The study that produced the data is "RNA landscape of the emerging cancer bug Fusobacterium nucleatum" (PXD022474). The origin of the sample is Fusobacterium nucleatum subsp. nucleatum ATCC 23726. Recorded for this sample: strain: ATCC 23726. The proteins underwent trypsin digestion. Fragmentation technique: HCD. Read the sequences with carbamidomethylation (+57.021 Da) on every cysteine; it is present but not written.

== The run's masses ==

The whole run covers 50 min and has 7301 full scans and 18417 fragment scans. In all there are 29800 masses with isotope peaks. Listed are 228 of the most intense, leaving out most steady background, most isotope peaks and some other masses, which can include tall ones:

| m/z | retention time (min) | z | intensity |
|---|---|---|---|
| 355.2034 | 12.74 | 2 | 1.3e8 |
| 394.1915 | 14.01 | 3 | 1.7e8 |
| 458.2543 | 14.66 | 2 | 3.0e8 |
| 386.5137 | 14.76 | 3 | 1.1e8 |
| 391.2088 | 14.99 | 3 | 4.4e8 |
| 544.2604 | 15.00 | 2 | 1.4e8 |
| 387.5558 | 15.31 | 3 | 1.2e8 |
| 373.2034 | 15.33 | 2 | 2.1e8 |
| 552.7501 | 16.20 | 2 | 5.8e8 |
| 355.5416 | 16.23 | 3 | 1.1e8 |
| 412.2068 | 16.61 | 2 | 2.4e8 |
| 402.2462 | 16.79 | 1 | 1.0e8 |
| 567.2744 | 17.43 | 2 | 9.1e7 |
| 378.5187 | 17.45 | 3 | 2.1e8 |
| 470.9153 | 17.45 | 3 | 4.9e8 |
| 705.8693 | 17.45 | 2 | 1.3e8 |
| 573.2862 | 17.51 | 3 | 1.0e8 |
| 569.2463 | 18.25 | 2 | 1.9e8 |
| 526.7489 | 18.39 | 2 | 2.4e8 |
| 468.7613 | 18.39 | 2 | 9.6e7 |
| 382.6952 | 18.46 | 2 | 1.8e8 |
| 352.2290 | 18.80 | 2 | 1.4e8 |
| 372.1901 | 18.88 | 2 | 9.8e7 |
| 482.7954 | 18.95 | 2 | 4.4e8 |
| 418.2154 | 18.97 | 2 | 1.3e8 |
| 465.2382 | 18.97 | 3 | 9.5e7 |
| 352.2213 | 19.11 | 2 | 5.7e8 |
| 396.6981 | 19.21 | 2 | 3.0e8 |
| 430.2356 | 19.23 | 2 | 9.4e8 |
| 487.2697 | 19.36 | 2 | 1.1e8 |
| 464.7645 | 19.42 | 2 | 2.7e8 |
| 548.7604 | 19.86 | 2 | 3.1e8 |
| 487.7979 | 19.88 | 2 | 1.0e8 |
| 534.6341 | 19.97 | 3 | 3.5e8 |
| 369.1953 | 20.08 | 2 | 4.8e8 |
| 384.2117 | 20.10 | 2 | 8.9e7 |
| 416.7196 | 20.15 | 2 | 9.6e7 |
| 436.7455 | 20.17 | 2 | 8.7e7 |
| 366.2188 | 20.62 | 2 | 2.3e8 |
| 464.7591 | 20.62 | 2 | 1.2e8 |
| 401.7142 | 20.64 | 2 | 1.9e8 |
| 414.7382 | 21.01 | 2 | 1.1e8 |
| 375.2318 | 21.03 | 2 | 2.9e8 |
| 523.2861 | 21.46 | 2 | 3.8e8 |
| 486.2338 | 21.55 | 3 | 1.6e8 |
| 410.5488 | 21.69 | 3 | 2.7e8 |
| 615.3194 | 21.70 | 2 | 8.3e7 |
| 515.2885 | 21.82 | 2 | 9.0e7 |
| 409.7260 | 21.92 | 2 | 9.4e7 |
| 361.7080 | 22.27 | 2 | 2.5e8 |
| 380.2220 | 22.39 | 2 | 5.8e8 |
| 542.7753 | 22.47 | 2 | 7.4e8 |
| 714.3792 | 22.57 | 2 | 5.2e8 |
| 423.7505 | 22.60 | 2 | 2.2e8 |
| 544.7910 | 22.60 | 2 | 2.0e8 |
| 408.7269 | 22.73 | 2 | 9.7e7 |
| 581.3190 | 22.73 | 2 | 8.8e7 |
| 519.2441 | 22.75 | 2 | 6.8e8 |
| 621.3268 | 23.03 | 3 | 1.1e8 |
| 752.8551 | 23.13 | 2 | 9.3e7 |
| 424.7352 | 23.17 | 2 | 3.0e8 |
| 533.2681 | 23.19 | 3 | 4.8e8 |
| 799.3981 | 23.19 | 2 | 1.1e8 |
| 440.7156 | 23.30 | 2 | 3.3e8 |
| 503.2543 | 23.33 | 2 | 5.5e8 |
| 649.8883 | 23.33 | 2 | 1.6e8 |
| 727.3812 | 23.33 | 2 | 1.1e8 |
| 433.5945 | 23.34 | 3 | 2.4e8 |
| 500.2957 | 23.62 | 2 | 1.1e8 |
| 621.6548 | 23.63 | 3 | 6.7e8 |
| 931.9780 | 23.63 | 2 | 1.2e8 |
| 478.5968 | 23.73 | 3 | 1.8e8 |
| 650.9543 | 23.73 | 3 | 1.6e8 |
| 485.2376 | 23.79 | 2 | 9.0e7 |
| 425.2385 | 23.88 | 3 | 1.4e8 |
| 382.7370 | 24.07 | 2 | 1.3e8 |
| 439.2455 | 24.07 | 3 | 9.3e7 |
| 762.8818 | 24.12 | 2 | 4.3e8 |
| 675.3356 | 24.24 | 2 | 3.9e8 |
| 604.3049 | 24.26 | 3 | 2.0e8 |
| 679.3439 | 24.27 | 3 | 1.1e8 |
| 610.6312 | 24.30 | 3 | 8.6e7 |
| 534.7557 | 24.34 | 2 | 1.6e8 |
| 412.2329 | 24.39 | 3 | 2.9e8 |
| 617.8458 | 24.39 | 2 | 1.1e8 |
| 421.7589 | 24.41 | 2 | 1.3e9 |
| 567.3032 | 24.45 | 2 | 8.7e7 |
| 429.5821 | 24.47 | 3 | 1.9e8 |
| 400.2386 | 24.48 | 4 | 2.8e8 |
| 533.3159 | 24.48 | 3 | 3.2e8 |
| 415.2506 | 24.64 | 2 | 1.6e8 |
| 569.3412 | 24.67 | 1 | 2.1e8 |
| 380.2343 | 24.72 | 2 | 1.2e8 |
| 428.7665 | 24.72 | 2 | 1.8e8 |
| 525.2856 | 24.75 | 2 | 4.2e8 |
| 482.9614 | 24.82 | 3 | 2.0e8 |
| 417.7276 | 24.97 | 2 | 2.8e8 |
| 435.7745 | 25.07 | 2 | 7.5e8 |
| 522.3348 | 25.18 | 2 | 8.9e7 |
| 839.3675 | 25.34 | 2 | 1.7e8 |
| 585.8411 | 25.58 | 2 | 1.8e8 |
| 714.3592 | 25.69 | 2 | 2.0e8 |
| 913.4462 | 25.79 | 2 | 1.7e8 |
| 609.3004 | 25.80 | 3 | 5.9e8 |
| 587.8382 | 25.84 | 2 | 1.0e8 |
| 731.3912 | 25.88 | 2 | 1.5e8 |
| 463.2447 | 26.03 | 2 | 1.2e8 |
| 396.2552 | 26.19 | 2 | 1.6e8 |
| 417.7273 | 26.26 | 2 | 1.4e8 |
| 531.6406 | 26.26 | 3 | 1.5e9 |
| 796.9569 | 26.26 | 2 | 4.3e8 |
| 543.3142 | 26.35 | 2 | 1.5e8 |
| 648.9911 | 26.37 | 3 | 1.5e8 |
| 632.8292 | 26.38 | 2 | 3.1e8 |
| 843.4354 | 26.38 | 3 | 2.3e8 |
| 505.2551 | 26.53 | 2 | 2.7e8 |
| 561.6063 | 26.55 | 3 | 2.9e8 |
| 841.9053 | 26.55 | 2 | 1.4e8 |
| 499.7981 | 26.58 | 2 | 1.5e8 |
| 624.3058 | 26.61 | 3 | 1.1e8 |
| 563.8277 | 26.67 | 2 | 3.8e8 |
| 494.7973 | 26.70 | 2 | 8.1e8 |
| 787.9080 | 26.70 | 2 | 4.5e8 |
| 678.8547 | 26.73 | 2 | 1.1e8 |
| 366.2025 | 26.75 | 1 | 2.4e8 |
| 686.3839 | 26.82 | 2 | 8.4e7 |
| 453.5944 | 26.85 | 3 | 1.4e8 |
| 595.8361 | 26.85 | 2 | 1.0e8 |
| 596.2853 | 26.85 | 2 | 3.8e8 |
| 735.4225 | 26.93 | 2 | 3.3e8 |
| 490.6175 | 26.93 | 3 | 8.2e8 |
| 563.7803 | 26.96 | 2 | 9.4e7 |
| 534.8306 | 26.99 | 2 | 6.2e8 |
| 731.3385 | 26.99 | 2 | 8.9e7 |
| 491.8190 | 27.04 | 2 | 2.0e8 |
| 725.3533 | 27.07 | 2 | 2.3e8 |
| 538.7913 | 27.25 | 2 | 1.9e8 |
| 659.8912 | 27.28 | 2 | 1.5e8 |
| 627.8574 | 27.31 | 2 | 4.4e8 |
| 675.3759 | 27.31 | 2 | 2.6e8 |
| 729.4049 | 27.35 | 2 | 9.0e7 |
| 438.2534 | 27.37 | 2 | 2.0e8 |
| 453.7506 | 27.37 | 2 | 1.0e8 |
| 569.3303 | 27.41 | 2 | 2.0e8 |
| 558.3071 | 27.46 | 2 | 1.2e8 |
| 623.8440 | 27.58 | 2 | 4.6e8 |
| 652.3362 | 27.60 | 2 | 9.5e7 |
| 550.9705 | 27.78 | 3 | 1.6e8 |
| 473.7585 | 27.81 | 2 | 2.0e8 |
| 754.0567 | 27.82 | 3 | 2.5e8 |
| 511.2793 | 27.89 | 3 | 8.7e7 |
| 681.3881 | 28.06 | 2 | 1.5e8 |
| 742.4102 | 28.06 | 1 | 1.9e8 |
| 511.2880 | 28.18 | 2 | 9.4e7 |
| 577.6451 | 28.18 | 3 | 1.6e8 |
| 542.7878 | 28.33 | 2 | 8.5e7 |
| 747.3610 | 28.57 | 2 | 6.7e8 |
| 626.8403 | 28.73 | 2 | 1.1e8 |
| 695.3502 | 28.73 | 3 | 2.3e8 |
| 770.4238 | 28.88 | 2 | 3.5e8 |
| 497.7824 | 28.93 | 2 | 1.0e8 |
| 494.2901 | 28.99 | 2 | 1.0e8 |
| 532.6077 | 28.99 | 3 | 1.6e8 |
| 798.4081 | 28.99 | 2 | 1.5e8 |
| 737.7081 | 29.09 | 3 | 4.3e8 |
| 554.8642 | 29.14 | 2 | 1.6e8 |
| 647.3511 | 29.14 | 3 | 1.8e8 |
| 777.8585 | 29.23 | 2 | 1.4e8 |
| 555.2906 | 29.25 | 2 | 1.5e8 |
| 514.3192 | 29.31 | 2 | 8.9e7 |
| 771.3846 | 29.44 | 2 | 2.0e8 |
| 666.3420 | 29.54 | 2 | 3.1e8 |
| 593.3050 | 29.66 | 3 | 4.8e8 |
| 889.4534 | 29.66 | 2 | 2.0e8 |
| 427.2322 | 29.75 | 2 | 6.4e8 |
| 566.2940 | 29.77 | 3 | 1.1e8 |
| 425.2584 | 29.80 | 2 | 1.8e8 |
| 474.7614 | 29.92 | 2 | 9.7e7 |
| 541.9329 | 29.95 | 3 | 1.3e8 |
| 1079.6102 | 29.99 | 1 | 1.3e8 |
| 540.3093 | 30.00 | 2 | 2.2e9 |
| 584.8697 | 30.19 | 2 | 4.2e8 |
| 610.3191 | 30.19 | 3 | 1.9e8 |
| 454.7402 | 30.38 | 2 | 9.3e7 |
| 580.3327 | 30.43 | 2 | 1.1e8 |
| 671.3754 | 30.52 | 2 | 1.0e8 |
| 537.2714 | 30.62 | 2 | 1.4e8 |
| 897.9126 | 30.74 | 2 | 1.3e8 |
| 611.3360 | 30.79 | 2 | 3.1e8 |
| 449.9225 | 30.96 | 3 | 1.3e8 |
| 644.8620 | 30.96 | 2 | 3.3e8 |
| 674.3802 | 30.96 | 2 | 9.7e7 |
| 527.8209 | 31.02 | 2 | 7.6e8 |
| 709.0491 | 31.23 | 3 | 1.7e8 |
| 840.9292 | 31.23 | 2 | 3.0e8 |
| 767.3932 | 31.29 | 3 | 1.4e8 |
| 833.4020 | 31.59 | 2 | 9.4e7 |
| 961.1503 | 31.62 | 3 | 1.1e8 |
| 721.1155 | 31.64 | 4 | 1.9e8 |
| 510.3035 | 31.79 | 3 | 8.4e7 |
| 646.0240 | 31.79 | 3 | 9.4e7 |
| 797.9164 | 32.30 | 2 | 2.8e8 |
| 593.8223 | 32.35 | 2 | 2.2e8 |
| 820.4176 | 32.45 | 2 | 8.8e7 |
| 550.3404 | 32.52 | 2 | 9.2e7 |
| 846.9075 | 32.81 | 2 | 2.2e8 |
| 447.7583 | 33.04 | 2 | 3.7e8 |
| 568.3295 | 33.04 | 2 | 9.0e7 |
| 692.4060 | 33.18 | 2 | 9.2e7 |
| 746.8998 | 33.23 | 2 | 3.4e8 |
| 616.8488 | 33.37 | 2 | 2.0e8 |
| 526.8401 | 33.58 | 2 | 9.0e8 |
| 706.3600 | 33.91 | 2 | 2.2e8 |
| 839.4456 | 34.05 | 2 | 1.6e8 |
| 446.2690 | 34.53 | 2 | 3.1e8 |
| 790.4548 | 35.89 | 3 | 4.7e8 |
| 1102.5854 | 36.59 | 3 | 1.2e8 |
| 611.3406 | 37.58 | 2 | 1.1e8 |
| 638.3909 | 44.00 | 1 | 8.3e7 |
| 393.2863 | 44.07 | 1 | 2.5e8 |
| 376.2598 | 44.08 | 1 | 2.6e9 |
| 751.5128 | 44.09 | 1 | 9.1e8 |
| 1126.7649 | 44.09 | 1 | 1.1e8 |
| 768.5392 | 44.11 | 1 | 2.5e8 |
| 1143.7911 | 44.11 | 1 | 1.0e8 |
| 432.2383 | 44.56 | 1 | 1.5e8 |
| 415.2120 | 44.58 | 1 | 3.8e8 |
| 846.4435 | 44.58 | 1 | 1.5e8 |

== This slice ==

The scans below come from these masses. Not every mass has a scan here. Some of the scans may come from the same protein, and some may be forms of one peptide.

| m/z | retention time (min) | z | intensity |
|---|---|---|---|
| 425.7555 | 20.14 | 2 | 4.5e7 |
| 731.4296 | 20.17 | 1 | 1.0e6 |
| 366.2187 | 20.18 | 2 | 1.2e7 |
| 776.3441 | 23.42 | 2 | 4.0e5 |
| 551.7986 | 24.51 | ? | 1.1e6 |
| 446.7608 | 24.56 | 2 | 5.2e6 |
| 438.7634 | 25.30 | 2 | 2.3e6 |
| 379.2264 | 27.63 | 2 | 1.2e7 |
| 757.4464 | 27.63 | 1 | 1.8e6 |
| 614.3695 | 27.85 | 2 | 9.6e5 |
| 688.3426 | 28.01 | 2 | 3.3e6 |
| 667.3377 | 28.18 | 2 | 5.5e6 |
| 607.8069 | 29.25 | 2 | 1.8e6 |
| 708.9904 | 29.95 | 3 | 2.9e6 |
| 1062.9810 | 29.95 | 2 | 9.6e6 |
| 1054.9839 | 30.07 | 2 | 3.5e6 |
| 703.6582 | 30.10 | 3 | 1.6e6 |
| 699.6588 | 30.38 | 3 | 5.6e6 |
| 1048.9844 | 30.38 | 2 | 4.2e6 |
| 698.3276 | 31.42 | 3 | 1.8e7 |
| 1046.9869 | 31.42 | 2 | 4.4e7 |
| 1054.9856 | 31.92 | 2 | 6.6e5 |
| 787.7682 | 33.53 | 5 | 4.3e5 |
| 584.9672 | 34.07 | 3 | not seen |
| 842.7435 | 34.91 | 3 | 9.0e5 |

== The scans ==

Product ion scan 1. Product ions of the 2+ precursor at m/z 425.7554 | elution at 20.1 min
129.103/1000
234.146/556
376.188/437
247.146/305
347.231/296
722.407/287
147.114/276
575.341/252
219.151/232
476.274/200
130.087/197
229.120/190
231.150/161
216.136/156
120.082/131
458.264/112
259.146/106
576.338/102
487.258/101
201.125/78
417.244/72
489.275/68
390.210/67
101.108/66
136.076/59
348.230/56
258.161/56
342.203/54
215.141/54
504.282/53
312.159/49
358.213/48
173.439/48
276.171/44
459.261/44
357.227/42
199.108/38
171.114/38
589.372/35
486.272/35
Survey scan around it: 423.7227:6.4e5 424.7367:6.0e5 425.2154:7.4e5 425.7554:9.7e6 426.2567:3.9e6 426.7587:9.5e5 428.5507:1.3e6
Proposed sequence: KFVEISK (confidence 99%)
Fragment annotation: y1-18 at 129.103 | y2 at 234.146 | int. FVE at 376.188 | int. FV at 247.146 | y3 at 347.231 | y6 at 722.407 | y1 at 147.114 | y5 at 575.341 | int. FV-28 at 219.151 | y4 at 476.274 | y1-17 at 130.087 | int. VE at 229.120 | y2-18 at 216.136 | imm. F at 120.082 | y4-18 at 458.264 | b2-17 at 259.146 | b4-17 at 487.258 | int. IS at 201.125 | precursor-17^2+ at 417.244 | int. FVEI at 489.275 | a1 at 101.108 | b2-18 at 258.161 | int. VEI at 342.203 | b4 at 504.282 | b3-17 at 358.213 | b2 at 276.171 | b3-18 at 357.227 | b4-18 at 486.272

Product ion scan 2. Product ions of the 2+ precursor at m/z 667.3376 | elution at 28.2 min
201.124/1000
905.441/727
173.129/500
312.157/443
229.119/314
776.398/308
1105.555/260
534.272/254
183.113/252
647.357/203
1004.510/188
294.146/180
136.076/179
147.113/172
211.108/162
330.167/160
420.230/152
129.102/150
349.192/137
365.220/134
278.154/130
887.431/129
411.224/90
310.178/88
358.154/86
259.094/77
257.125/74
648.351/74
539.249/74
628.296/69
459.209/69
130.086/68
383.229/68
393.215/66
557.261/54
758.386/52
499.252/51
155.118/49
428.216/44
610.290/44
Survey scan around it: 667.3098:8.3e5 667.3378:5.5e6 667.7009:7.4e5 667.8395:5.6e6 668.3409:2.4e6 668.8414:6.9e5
Proposed sequence: EVTVEEINAAMK (confidence 99%)
Fragment annotation: a2 at 201.124 | y8 at 905.441 | b3-18 at 312.157 | b2 at 229.119 | y7 at 776.398 | y10 at 1105.555 | y5 at 534.272 | y6 at 647.357 | y9 at 1004.510 | y1 at 147.113 | b2-18 at 211.108 | b3 at 330.167 | y4 at 420.230 | y1-18 at 129.102 | y3 at 349.192 | y2 at 278.154 | y8-18 at 887.431 | b4-18 at 411.224 | int. EE at 259.094 | int. NAA at 257.125 | int. TVEE at 459.209 | y1-17 at 130.086 | y7-18 at 758.386 | int. EINA at 428.216

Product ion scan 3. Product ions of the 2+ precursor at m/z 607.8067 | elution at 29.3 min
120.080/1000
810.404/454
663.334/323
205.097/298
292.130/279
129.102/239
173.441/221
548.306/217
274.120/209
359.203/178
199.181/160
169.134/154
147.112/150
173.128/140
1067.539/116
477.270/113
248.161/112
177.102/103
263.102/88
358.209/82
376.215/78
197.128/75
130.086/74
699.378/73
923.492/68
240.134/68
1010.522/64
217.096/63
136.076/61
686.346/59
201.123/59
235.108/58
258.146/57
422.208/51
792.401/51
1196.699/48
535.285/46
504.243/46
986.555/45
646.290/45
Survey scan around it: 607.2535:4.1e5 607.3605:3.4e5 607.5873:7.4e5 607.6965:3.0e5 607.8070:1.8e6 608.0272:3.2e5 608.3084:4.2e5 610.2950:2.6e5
Proposed sequence: FGSLFDATQTK (confidence 99%)
Fragment annotation: imm. F at 120.080 | y7 at 810.404 | y6 at 663.334 | b2 at 205.097 | b3 at 292.130 | y1-18 at 129.102 | y5 at 548.306 | b3-18 at 274.120 | y1 at 147.112 | int. SL-28 at 173.128 | y10 at 1067.539 | y4 at 477.270 | y2 at 248.161 | a2 at 177.102 | int. FD at 263.102 | y3-18 at 358.209 | y3 at 376.215 | y1-17 at 130.086 | y8 at 923.492 | int. GSL-18 at 240.134 | y9 at 1010.522 | int. SL at 201.123 | int. FD-28 at 235.108 | int. GSL at 258.146 | y7-18 at 792.401

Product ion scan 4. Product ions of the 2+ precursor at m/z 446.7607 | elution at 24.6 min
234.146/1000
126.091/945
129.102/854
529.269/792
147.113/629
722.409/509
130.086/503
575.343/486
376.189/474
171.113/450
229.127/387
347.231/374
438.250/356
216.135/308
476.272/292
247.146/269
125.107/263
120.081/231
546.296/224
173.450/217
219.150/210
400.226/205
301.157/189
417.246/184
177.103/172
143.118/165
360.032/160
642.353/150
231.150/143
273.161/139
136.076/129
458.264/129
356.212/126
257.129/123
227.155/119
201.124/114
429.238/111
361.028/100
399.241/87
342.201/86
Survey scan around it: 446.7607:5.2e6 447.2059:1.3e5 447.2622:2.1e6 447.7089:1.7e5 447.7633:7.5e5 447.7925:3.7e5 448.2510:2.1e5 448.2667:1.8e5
Compared with scan 1, this peptide measures about 42.01 Da heavier. The peaks in common include that scan's y1, y2, y3, y4, y5 and y6. Moved by the same mass: scan 1's b4 to 546.296.
Proposed sequence: [Acetyl]-KFVEISK (confidence 90%)
Fragment annotation: y2 at 234.146 | y1-18 at 129.102 | b4-17 at 529.269 | y1 at 147.113 | y6 at 722.409 | y1-17 at 130.086 | y5 at 575.343 | int. FVE at 376.189 | b1 at 171.113 | y3 at 347.231 | precursor-17^2+ at 438.250 | y2-18 at 216.135 | y4 at 476.272 | int. FV at 247.146 | imm. F at 120.081 | b4 at 546.296 | int. FV-28 at 219.150 | b3-17 at 400.226 | b2-17 at 301.157 | b3 at 417.246 | a1 at 143.118 | b5-17 at 642.353 | y4-18 at 458.264 | int. IS at 201.124 | int. VEIS at 429.238 | b3-18 at 399.241 | int. VEI at 342.201

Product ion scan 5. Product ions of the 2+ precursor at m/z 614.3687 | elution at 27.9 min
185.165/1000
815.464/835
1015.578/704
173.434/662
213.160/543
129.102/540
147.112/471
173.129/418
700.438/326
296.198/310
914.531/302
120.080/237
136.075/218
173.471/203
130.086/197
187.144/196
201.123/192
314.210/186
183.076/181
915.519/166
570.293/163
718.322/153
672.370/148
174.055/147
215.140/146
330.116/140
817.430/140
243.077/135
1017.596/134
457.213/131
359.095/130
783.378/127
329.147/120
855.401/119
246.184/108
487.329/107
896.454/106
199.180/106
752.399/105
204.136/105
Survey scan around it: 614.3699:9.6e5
Proposed sequence: VLTVDGK[Formyl]QLVK (confidence 90%)
Fragment annotation: a2 at 185.165 | y7 at 815.464 | y9 at 1015.578 | b2 at 213.160 | y1-18 at 129.102 | y1 at 147.112 | int. TV-28 at 173.129 | y6 at 700.438 | b3-18 at 296.198 | y8 at 914.531 | y1-17 at 130.086 | int. LT-28 at 187.144 | int. TV at 201.123 | b3 at 314.210 | int. LT at 215.140 | int. DGK[Formyl] at 329.147 | y2 at 246.184 | y4 at 487.329

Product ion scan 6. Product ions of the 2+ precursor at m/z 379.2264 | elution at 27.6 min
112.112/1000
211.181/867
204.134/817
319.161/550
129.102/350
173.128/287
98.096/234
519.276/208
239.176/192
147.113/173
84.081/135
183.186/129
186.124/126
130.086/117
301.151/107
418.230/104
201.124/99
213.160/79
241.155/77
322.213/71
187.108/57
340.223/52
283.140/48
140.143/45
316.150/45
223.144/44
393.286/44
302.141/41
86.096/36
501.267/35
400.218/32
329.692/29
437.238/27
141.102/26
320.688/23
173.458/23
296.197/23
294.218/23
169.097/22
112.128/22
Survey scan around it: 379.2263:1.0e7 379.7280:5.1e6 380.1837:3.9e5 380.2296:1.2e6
Proposed sequence: [Delta:H(2)C(2)]-VLTVDGK (confidence 90%)
Fragment annotation: a2 at 211.181 | y2 at 204.134 | y3 at 319.161 | y1-18 at 129.102 | int. TV-28 at 173.128 | a1 at 98.096 | y5 at 519.276 | b2 at 239.176 | y1 at 147.113 | imm. K-17 at 84.081 | y2-18 at 186.124 | y1-17 at 130.086 | y3-18 at 301.151 | y4 at 418.230 | int. TV at 201.124 | b3-18 at 322.213 | y2-17 at 187.108 | b3 at 340.223 | int. TVD at 316.150 | imm. L/I at 86.096 | y5-18 at 501.267 | y4-18 at 400.218

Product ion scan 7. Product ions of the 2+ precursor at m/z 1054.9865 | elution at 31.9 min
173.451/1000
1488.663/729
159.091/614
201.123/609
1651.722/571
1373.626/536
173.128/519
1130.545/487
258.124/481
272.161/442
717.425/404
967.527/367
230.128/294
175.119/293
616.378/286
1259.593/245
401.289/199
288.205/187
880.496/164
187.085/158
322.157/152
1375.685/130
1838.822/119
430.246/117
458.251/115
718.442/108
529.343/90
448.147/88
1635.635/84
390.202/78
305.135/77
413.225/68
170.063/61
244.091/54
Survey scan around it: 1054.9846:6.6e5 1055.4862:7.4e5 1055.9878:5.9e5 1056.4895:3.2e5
Proposed sequence: TVAWYDNEM[Dioxidation]SYTSQLIR (confidence 90%)
Fragment annotation: y12 at 1488.663 | imm. W at 159.091 | b2 at 201.123 | y13 at 1651.722 | y11 at 1373.626 | a2 at 173.128 | y9 at 1130.545 | int. AW at 258.124 | b3 at 272.161 | y6 at 717.425 | y8 at 967.527 | int. AW-28 at 230.128 | y1 at 175.119 | y5 at 616.378 | y10 at 1259.593 | y3 at 401.289 | y2 at 288.205 | y7 at 880.496 | y4 at 529.343 | int. NE at 244.091

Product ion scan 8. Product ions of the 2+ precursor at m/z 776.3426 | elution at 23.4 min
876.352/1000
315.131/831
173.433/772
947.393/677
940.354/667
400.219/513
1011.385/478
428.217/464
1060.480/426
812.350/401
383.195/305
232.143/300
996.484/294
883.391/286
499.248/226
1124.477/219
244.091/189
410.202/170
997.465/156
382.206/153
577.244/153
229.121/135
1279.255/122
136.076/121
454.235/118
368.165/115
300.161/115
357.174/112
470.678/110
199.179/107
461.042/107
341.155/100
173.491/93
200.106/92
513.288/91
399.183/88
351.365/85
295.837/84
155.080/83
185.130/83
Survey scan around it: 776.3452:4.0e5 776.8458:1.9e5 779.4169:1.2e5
Proposed sequence: AGADIIAPSDM[Oxidation]M[Oxidation]DGR (confidence 90%)
Fragment annotation: y8-64 at 876.352 | b4 at 315.131 | y9-64 at 947.393 | y8 at 940.354 | a5 at 400.219 | y9 at 1011.385 | b5 at 428.217 | y10-64 at 1060.480 | y2 at 232.143 | y10 at 1124.477 | b5-18 at 410.202 | y5-64 at 577.244 | y8^2+ at 470.678 | b3 at 200.106

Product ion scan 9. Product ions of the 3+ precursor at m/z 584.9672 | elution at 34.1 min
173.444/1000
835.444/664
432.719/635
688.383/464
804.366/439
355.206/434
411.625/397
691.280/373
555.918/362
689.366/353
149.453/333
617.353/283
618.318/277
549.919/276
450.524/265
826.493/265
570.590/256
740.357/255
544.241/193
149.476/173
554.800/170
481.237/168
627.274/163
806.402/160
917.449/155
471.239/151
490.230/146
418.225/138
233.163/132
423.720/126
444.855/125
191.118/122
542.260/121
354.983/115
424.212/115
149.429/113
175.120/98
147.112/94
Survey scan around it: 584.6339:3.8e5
Proposed sequence: unknown

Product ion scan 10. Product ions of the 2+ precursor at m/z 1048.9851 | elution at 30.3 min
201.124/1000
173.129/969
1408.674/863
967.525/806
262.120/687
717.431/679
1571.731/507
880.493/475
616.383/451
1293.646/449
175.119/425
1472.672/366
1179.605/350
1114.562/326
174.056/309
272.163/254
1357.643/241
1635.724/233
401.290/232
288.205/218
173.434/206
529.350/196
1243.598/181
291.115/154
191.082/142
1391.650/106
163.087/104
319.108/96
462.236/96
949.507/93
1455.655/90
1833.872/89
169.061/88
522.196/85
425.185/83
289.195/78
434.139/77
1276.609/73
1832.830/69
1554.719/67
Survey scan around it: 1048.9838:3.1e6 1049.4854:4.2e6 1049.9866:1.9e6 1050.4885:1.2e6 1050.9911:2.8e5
Against scan 7, this peptide measures about 12.00 Da lighter. Shared peaks include scan 7's y1, y2, y3, y4, y5, y6, y7 and y8.
Proposed sequence: TVAW[Trp->Kynurenin]YDNEM[Oxidation]SYTSQLIR (confidence 90%)
Fragment annotation: b2 at 201.124 | a2 at 173.129 | y12-64 at 1408.674 | y8 at 967.525 | int. AW[Trp->Kynurenin] at 262.120 | y6 at 717.431 | y13-64 at 1571.731 | y7 at 880.493 | y5 at 616.383 | y11-64 at 1293.646 | y1 at 175.119 | y12 at 1472.672 | y10-64 at 1179.605 | y9 at 1114.562 | b3 at 272.163 | y11 at 1357.643 | y13 at 1635.724 | y3 at 401.290 | y2 at 288.205 | y4 at 529.350 | y10 at 1243.598 | b4 at 462.236 | y8-18 at 949.507 | y12-17 at 1455.655 | int. AW[Trp->Kynurenin]Y at 425.185

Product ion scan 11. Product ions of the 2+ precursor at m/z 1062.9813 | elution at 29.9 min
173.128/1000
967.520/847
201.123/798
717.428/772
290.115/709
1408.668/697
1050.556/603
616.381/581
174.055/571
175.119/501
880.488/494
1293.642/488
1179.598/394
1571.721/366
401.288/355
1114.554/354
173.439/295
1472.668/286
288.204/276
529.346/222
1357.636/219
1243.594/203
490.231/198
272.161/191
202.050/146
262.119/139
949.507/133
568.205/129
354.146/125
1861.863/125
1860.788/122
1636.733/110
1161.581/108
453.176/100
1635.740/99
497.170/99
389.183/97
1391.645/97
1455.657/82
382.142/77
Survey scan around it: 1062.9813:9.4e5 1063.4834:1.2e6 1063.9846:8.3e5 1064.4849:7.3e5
Compared with scan 7, this peptide measures about 15.99 Da heavier. Recurring here: that scan's y1, y2, y3, y4, y5, y6, y7 and y8.
Proposed sequence: TVAW[Dioxidation]YDNEM[Oxidation]SYTSQLIR (confidence 90%)
Fragment annotation: a2 at 173.128 | y8 at 967.520 | b2 at 201.123 | y6 at 717.428 | int. AW[Dioxidation] at 290.115 | y12-64 at 1408.668 | y9-64 at 1050.556 | y5 at 616.381 | y1 at 175.119 | y7 at 880.488 | y11-64 at 1293.642 | y10-64 at 1179.598 | y3 at 401.288 | y9 at 1114.554 | y12 at 1472.668 | y2 at 288.204 | y4 at 529.346 | y11 at 1357.636 | y10 at 1243.594 | b4 at 490.231 | b3 at 272.161 | int. AW[Dioxidation]-28 at 262.119 | y8-18 at 949.507 | int. AW[Dioxidation]YD at 568.205 | int. W[Dioxidation]Y-28 at 354.146 | y13 isotope at 1636.733 | int. AW[Dioxidation]Y at 453.176 | y13 at 1635.740 | int. W[Dioxidation]YD at 497.170 | int. VAW[Dioxidation] at 389.183 | y12-17 at 1455.657 | int. W[Dioxidation]Y at 382.142

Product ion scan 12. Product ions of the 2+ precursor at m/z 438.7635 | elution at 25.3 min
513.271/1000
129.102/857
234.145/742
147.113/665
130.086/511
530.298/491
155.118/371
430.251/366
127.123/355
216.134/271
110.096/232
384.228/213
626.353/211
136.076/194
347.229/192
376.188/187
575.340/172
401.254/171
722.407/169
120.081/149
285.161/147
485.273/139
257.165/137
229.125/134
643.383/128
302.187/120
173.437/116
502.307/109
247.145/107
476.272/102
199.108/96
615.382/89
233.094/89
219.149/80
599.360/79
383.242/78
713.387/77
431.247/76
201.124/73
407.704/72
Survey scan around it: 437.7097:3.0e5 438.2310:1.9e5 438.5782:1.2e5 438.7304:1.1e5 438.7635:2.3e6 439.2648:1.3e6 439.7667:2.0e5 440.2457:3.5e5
Against scan 1, this peptide measures about 26.02 Da heavier. The peaks in common include that scan's y1, y2, y3, y4, y5 and y6. Shifted by that mass: scan 1's b2 to 302.187, b4 to 530.298.
Proposed sequence: [Delta:H(2)C(2)]-KFVEISK (confidence 90%)
Fragment annotation: b4-17 at 513.271 | y1-18 at 129.102 | y2 at 234.145 | y1 at 147.113 | y1-17 at 130.086 | b4 at 530.298 | b1 at 155.118 | precursor-17^2+ at 430.251 | a1 at 127.123 | y2-18 at 216.134 | b3-17 at 384.228 | b5-17 at 626.353 | y3 at 347.229 | int. FVE at 376.188 | y5 at 575.340 | b3 at 401.254 | y6 at 722.407 | imm. F at 120.081 | b2-17 at 285.161 | b5 at 643.383 | b2 at 302.187 | a4 at 502.307 | int. FV at 247.145 | y4 at 476.272 | a5 at 615.382 | int. FV-28 at 219.149 | b3-18 at 383.242 | b6-17 at 713.387 | int. IS at 201.124

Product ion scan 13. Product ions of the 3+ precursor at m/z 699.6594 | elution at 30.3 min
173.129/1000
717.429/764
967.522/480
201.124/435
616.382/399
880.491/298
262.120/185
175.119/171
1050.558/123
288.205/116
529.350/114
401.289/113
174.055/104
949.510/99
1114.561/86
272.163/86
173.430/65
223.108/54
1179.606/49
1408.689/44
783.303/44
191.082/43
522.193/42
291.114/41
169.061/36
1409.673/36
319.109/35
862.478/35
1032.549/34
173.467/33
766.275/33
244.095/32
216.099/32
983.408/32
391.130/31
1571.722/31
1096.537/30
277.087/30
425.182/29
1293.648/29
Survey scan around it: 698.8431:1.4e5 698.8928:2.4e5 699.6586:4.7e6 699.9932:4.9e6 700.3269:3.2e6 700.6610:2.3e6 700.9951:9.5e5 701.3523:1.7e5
Same neutral mass as scan 10, in a different charge state and at about the same time. Shared peaks include scan 10's y2, y3, y4, y5, y6, y7, y8 and y9.
Proposed sequence: TVAW[Trp->Kynurenin]YDNEM[Oxidation]SYTSQLIR (confidence 85%)
Fragment annotation: a2 at 173.129 | y6 at 717.429 | y8 at 967.522 | b2 at 201.124 | y5 at 616.382 | y7 at 880.491 | int. AW[Trp->Kynurenin] at 262.120 | y1 at 175.119 | y9-64 at 1050.558 | y2 at 288.205 | y4 at 529.350 | y3 at 401.289 | y8-18 at 949.510 | y9 at 1114.561 | b3 at 272.163 | y10-64 at 1179.606 | y7-18 at 862.478 | int. NE at 244.095 | int. SQ at 216.099 | b8 at 983.408 | int. NEM[Oxidation] at 391.130 | y9-18 at 1096.537 | int. EM[Oxidation] at 277.087 | int. AW[Trp->Kynurenin]Y at 425.182 | y11-64 at 1293.648

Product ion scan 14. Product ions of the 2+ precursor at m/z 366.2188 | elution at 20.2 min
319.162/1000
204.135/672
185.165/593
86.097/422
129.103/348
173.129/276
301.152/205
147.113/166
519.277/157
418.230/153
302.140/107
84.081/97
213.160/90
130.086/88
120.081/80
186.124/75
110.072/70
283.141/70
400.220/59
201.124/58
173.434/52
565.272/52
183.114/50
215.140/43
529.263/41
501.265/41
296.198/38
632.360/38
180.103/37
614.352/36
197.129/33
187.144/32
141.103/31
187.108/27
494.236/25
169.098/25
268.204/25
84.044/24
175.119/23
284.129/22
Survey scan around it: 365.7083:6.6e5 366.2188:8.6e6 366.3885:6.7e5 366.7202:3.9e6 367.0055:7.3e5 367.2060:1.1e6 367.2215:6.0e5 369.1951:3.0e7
Relative to scan 6, this peptide measures about 26.02 Da lighter. The peaks in common include that scan's y1, y2, y3, y4 and y5. Shifted by that mass: that scan's b2 to 213.160.
Proposed sequence: VLTVDGK (confidence 99%)
Fragment annotation: y3 at 319.162 | y2 at 204.135 | a2 at 185.165 | imm. L/I at 86.097 | y1-18 at 129.103 | int. TV-28 at 173.129 | y3-18 at 301.152 | y1 at 147.113 | y5 at 519.277 | y4 at 418.230 | imm. K-17 at 84.081 | b2 at 213.160 | y1-17 at 130.086 | y2-18 at 186.124 | y4-18 at 400.220 | int. TV at 201.124 | int. TV-18 at 183.114 | int. LT at 215.140 | y5-18 at 501.265 | b3-18 at 296.198 | y6 at 632.360 | y6-18 at 614.352 | int. LT-18 at 197.129 | int. LT-28 at 187.144 | y2-17 at 187.108

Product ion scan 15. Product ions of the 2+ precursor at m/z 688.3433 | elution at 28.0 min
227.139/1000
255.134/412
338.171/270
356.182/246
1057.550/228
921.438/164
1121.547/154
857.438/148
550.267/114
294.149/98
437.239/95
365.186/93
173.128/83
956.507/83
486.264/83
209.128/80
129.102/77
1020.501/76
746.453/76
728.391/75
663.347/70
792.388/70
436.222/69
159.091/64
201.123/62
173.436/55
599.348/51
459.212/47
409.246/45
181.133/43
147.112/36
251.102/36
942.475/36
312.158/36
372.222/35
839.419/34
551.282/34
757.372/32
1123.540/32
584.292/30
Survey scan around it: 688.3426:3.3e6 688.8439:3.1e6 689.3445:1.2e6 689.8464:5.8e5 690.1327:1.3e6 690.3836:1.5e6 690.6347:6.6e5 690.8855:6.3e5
Proposed sequence: [Delta:H(2)C(2)]-EVTVEEINAAM[Oxidation]K (confidence 85%)
Fragment annotation: a2 at 227.139 | b2 at 255.134 | b3-18 at 338.171 | b3 at 356.182 | y10-64 at 1057.550 | y8 at 921.438 | y10 at 1121.547 | y8-64 at 857.438 | y5 at 550.267 | y2 at 294.149 | b4-18 at 437.239 | y3 at 365.186 | int. VT-28 at 173.128 | y9-64 at 956.507 | y5-64 at 486.264 | y1-18 at 129.102 | y9 at 1020.501 | y7-64 at 728.391 | y6 at 663.347 | y7 at 792.388 | y4 at 436.222 | int. VT at 201.123 | y6-64 at 599.348 | y1 at 147.112 | y4-64 at 372.222 | b5 at 584.292

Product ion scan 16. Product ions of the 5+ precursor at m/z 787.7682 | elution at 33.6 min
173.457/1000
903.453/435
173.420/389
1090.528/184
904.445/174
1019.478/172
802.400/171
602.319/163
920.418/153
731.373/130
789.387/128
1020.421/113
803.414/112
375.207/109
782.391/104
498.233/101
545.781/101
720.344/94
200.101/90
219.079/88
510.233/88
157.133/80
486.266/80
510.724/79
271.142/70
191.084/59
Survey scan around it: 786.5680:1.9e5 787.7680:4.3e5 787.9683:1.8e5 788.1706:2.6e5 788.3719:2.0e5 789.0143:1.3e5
Proposed sequence: none found

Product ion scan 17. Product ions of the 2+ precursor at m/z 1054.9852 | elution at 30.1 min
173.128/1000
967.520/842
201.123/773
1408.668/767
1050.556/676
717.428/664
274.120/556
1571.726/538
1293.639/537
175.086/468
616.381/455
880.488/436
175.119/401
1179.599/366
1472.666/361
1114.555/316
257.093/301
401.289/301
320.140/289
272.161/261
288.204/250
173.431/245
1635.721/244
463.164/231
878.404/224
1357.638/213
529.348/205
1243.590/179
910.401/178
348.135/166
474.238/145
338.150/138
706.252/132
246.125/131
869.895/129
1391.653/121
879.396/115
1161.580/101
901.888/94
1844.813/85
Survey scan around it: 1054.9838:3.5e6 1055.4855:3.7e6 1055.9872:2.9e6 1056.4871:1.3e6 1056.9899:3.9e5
Compared with scan 13, the neutral mass is about 12.00 Da heavier. The peaks in common include scan 13's y2, y3, y4, y5, y6, y7, y8 and y9.
Proposed sequence: TVAW[Oxidation]YDNEM[Oxidation]SYTSQLIR (confidence 90%)
Fragment annotation: a2 at 173.128 | y8 at 967.520 | b2 at 201.123 | y12-64 at 1408.668 | y9-64 at 1050.556 | y6 at 717.428 | int. AW[Oxidation] at 274.120 | y13-64 at 1571.726 | y11-64 at 1293.639 | y5 at 616.381 | y7 at 880.488 | y1 at 175.119 | y10-64 at 1179.599 | y12 at 1472.666 | y9 at 1114.555 | y3 at 401.289 | b3 at 272.161 | y2 at 288.204 | y13 at 1635.721 | y11 at 1357.638 | y4 at 529.348 | y10 at 1243.590 | y14-18^2+ at 910.401 | b4 at 474.238 | int. AW[Oxidation]-28 at 246.125

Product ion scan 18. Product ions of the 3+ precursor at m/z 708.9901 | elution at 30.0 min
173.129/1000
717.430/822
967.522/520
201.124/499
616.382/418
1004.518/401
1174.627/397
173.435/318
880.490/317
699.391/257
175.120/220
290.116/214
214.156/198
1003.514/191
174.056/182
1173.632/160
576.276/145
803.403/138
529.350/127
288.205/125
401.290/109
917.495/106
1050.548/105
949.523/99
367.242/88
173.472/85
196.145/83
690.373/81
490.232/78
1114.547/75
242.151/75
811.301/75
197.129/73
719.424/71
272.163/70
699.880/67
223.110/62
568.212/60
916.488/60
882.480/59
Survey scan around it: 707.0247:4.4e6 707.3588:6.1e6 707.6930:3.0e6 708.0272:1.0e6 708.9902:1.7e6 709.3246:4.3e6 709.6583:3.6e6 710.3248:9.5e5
The same neutral mass as scan 11, at another charge and at about the same time. Recurring here: that scan's y1, y2, y3, y4, y5, y6, y7 and y8.
Proposed sequence: TVAW[Dioxidation]YDNEM[Oxidation]SYTSQLIR (confidence 90%)
Fragment annotation: a2 at 173.129 | y6 at 717.430 | y8 at 967.522 | b2 at 201.124 | y5 at 616.382 | y7 at 880.490 | y1 at 175.120 | int. AW[Dioxidation] at 290.116 | int. QL-28 at 214.156 | y4 at 529.350 | y2 at 288.205 | y3 at 401.290 | y8-18 at 949.523 | b4 at 490.232 | int. QL at 242.151 | b3 at 272.163 | int. AW[Dioxidation]YD at 568.212

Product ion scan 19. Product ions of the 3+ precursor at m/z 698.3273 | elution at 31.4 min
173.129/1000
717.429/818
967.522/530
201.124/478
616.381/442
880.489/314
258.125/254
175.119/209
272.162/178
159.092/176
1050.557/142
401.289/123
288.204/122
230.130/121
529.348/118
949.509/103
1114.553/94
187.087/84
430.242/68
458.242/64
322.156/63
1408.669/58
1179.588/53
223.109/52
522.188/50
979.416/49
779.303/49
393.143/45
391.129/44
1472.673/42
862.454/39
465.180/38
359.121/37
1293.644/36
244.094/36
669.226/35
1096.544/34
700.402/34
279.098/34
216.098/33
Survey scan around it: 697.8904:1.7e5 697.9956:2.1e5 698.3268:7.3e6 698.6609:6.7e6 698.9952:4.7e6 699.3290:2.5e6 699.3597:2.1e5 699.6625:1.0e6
Compared with scan 17, this peptide measures about 16.00 Da lighter. Recurring here: that scan's y3, y4, y5, y6, y7, y8, y9 and y12. Shifted by that mass: that scan's b4 to 458.242.
Proposed sequence: TVAWYDNEM[Oxidation]SYTSQLIR (confidence 99%)
Fragment annotation: a2 at 173.129 | y6 at 717.429 | y8 at 967.522 | b2 at 201.124 | y5 at 616.381 | y7 at 880.489 | int. AW at 258.125 | y1 at 175.119 | b3 at 272.162 | imm. W at 159.092 | y9-64 at 1050.557 | y3 at 401.289 | y2 at 288.204 | int. AW-28 at 230.130 | y4 at 529.348 | y8-18 at 949.509 | y9 at 1114.553 | b4 at 458.242 | y12-64 at 1408.669 | int. YDNE at 522.188 | b8 at 979.416 | int. YDN at 393.143 | int. NEM[Oxidation] at 391.129 | y12 at 1472.673 | int. WYD at 465.180 | int. DNE at 359.121 | y11-64 at 1293.644 | int. NE at 244.094 | y9-18 at 1096.544 | y6-17 at 700.402 | int. YD at 279.098 | int. SQ at 216.098

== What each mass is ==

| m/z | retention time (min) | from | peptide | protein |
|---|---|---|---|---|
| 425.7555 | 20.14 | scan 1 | KFVEISK | gap |
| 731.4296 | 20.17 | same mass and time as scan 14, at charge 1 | VLTVDGK | gap |
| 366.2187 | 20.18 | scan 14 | VLTVDGK | gap |
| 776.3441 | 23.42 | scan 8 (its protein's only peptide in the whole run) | AGADIIAPSDM[Oxidation]M[Oxidation]DGR | hemB (rests on one peptide) |
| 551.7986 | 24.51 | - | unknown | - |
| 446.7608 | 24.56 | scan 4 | [Acetyl]-KFVEISK | gap |
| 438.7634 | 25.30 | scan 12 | [Delta:H(2)C(2)]-KFVEISK | gap |
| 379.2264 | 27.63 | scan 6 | [Delta:H(2)C(2)]-VLTVDGK | gap |
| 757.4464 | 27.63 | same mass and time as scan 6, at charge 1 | [Delta:H(2)C(2)]-VLTVDGK | gap |
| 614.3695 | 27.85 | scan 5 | VLTVDGK[Formyl]QLVK | gap |
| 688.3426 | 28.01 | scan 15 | [Delta:H(2)C(2)]-EVTVEEINAAM[Oxidation]K | gap |
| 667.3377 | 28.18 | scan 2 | EVTVEEINAAMK | gap |
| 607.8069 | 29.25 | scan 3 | FGSLFDATQTK | gap |
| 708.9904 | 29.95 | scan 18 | TVAW[Dioxidation]YDNEM[Oxidation]SYTSQLIR | gap |
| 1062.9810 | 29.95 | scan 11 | TVAW[Dioxidation]YDNEM[Oxidation]SYTSQLIR | gap |
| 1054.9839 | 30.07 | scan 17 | TVAW[Oxidation]YDNEM[Oxidation]SYTSQLIR | gap |
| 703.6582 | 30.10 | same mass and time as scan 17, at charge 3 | TVAW[Oxidation]YDNEM[Oxidation]SYTSQLIR | gap |
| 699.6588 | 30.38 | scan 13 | TVAW[Trp->Kynurenin]YDNEM[Oxidation]SYTSQLIR | gap |
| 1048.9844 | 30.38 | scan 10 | TVAW[Trp->Kynurenin]YDNEM[Oxidation]SYTSQLIR | gap |
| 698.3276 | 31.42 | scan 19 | TVAWYDNEM[Oxidation]SYTSQLIR | gap |
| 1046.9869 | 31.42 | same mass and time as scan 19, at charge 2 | TVAWYDNEM[Oxidation]SYTSQLIR | gap |
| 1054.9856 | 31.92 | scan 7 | TVAWYDNEM[Dioxidation]SYTSQLIR | gap |
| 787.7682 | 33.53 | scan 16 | unknown | - |
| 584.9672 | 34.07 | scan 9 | unknown | - |
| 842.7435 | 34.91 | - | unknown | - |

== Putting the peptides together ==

- Scans 1, 2, 3, 4, 5, 6, 7, 10, 11, 12, 13, 14, 15, 17, 18 and 19: 6 peptides of Glyceraldehyde-3-phosphate dehydrogenase (gap, D5RAR0). These scans cover residues 252-263, 287-325 and 329-335 of its 335 residues.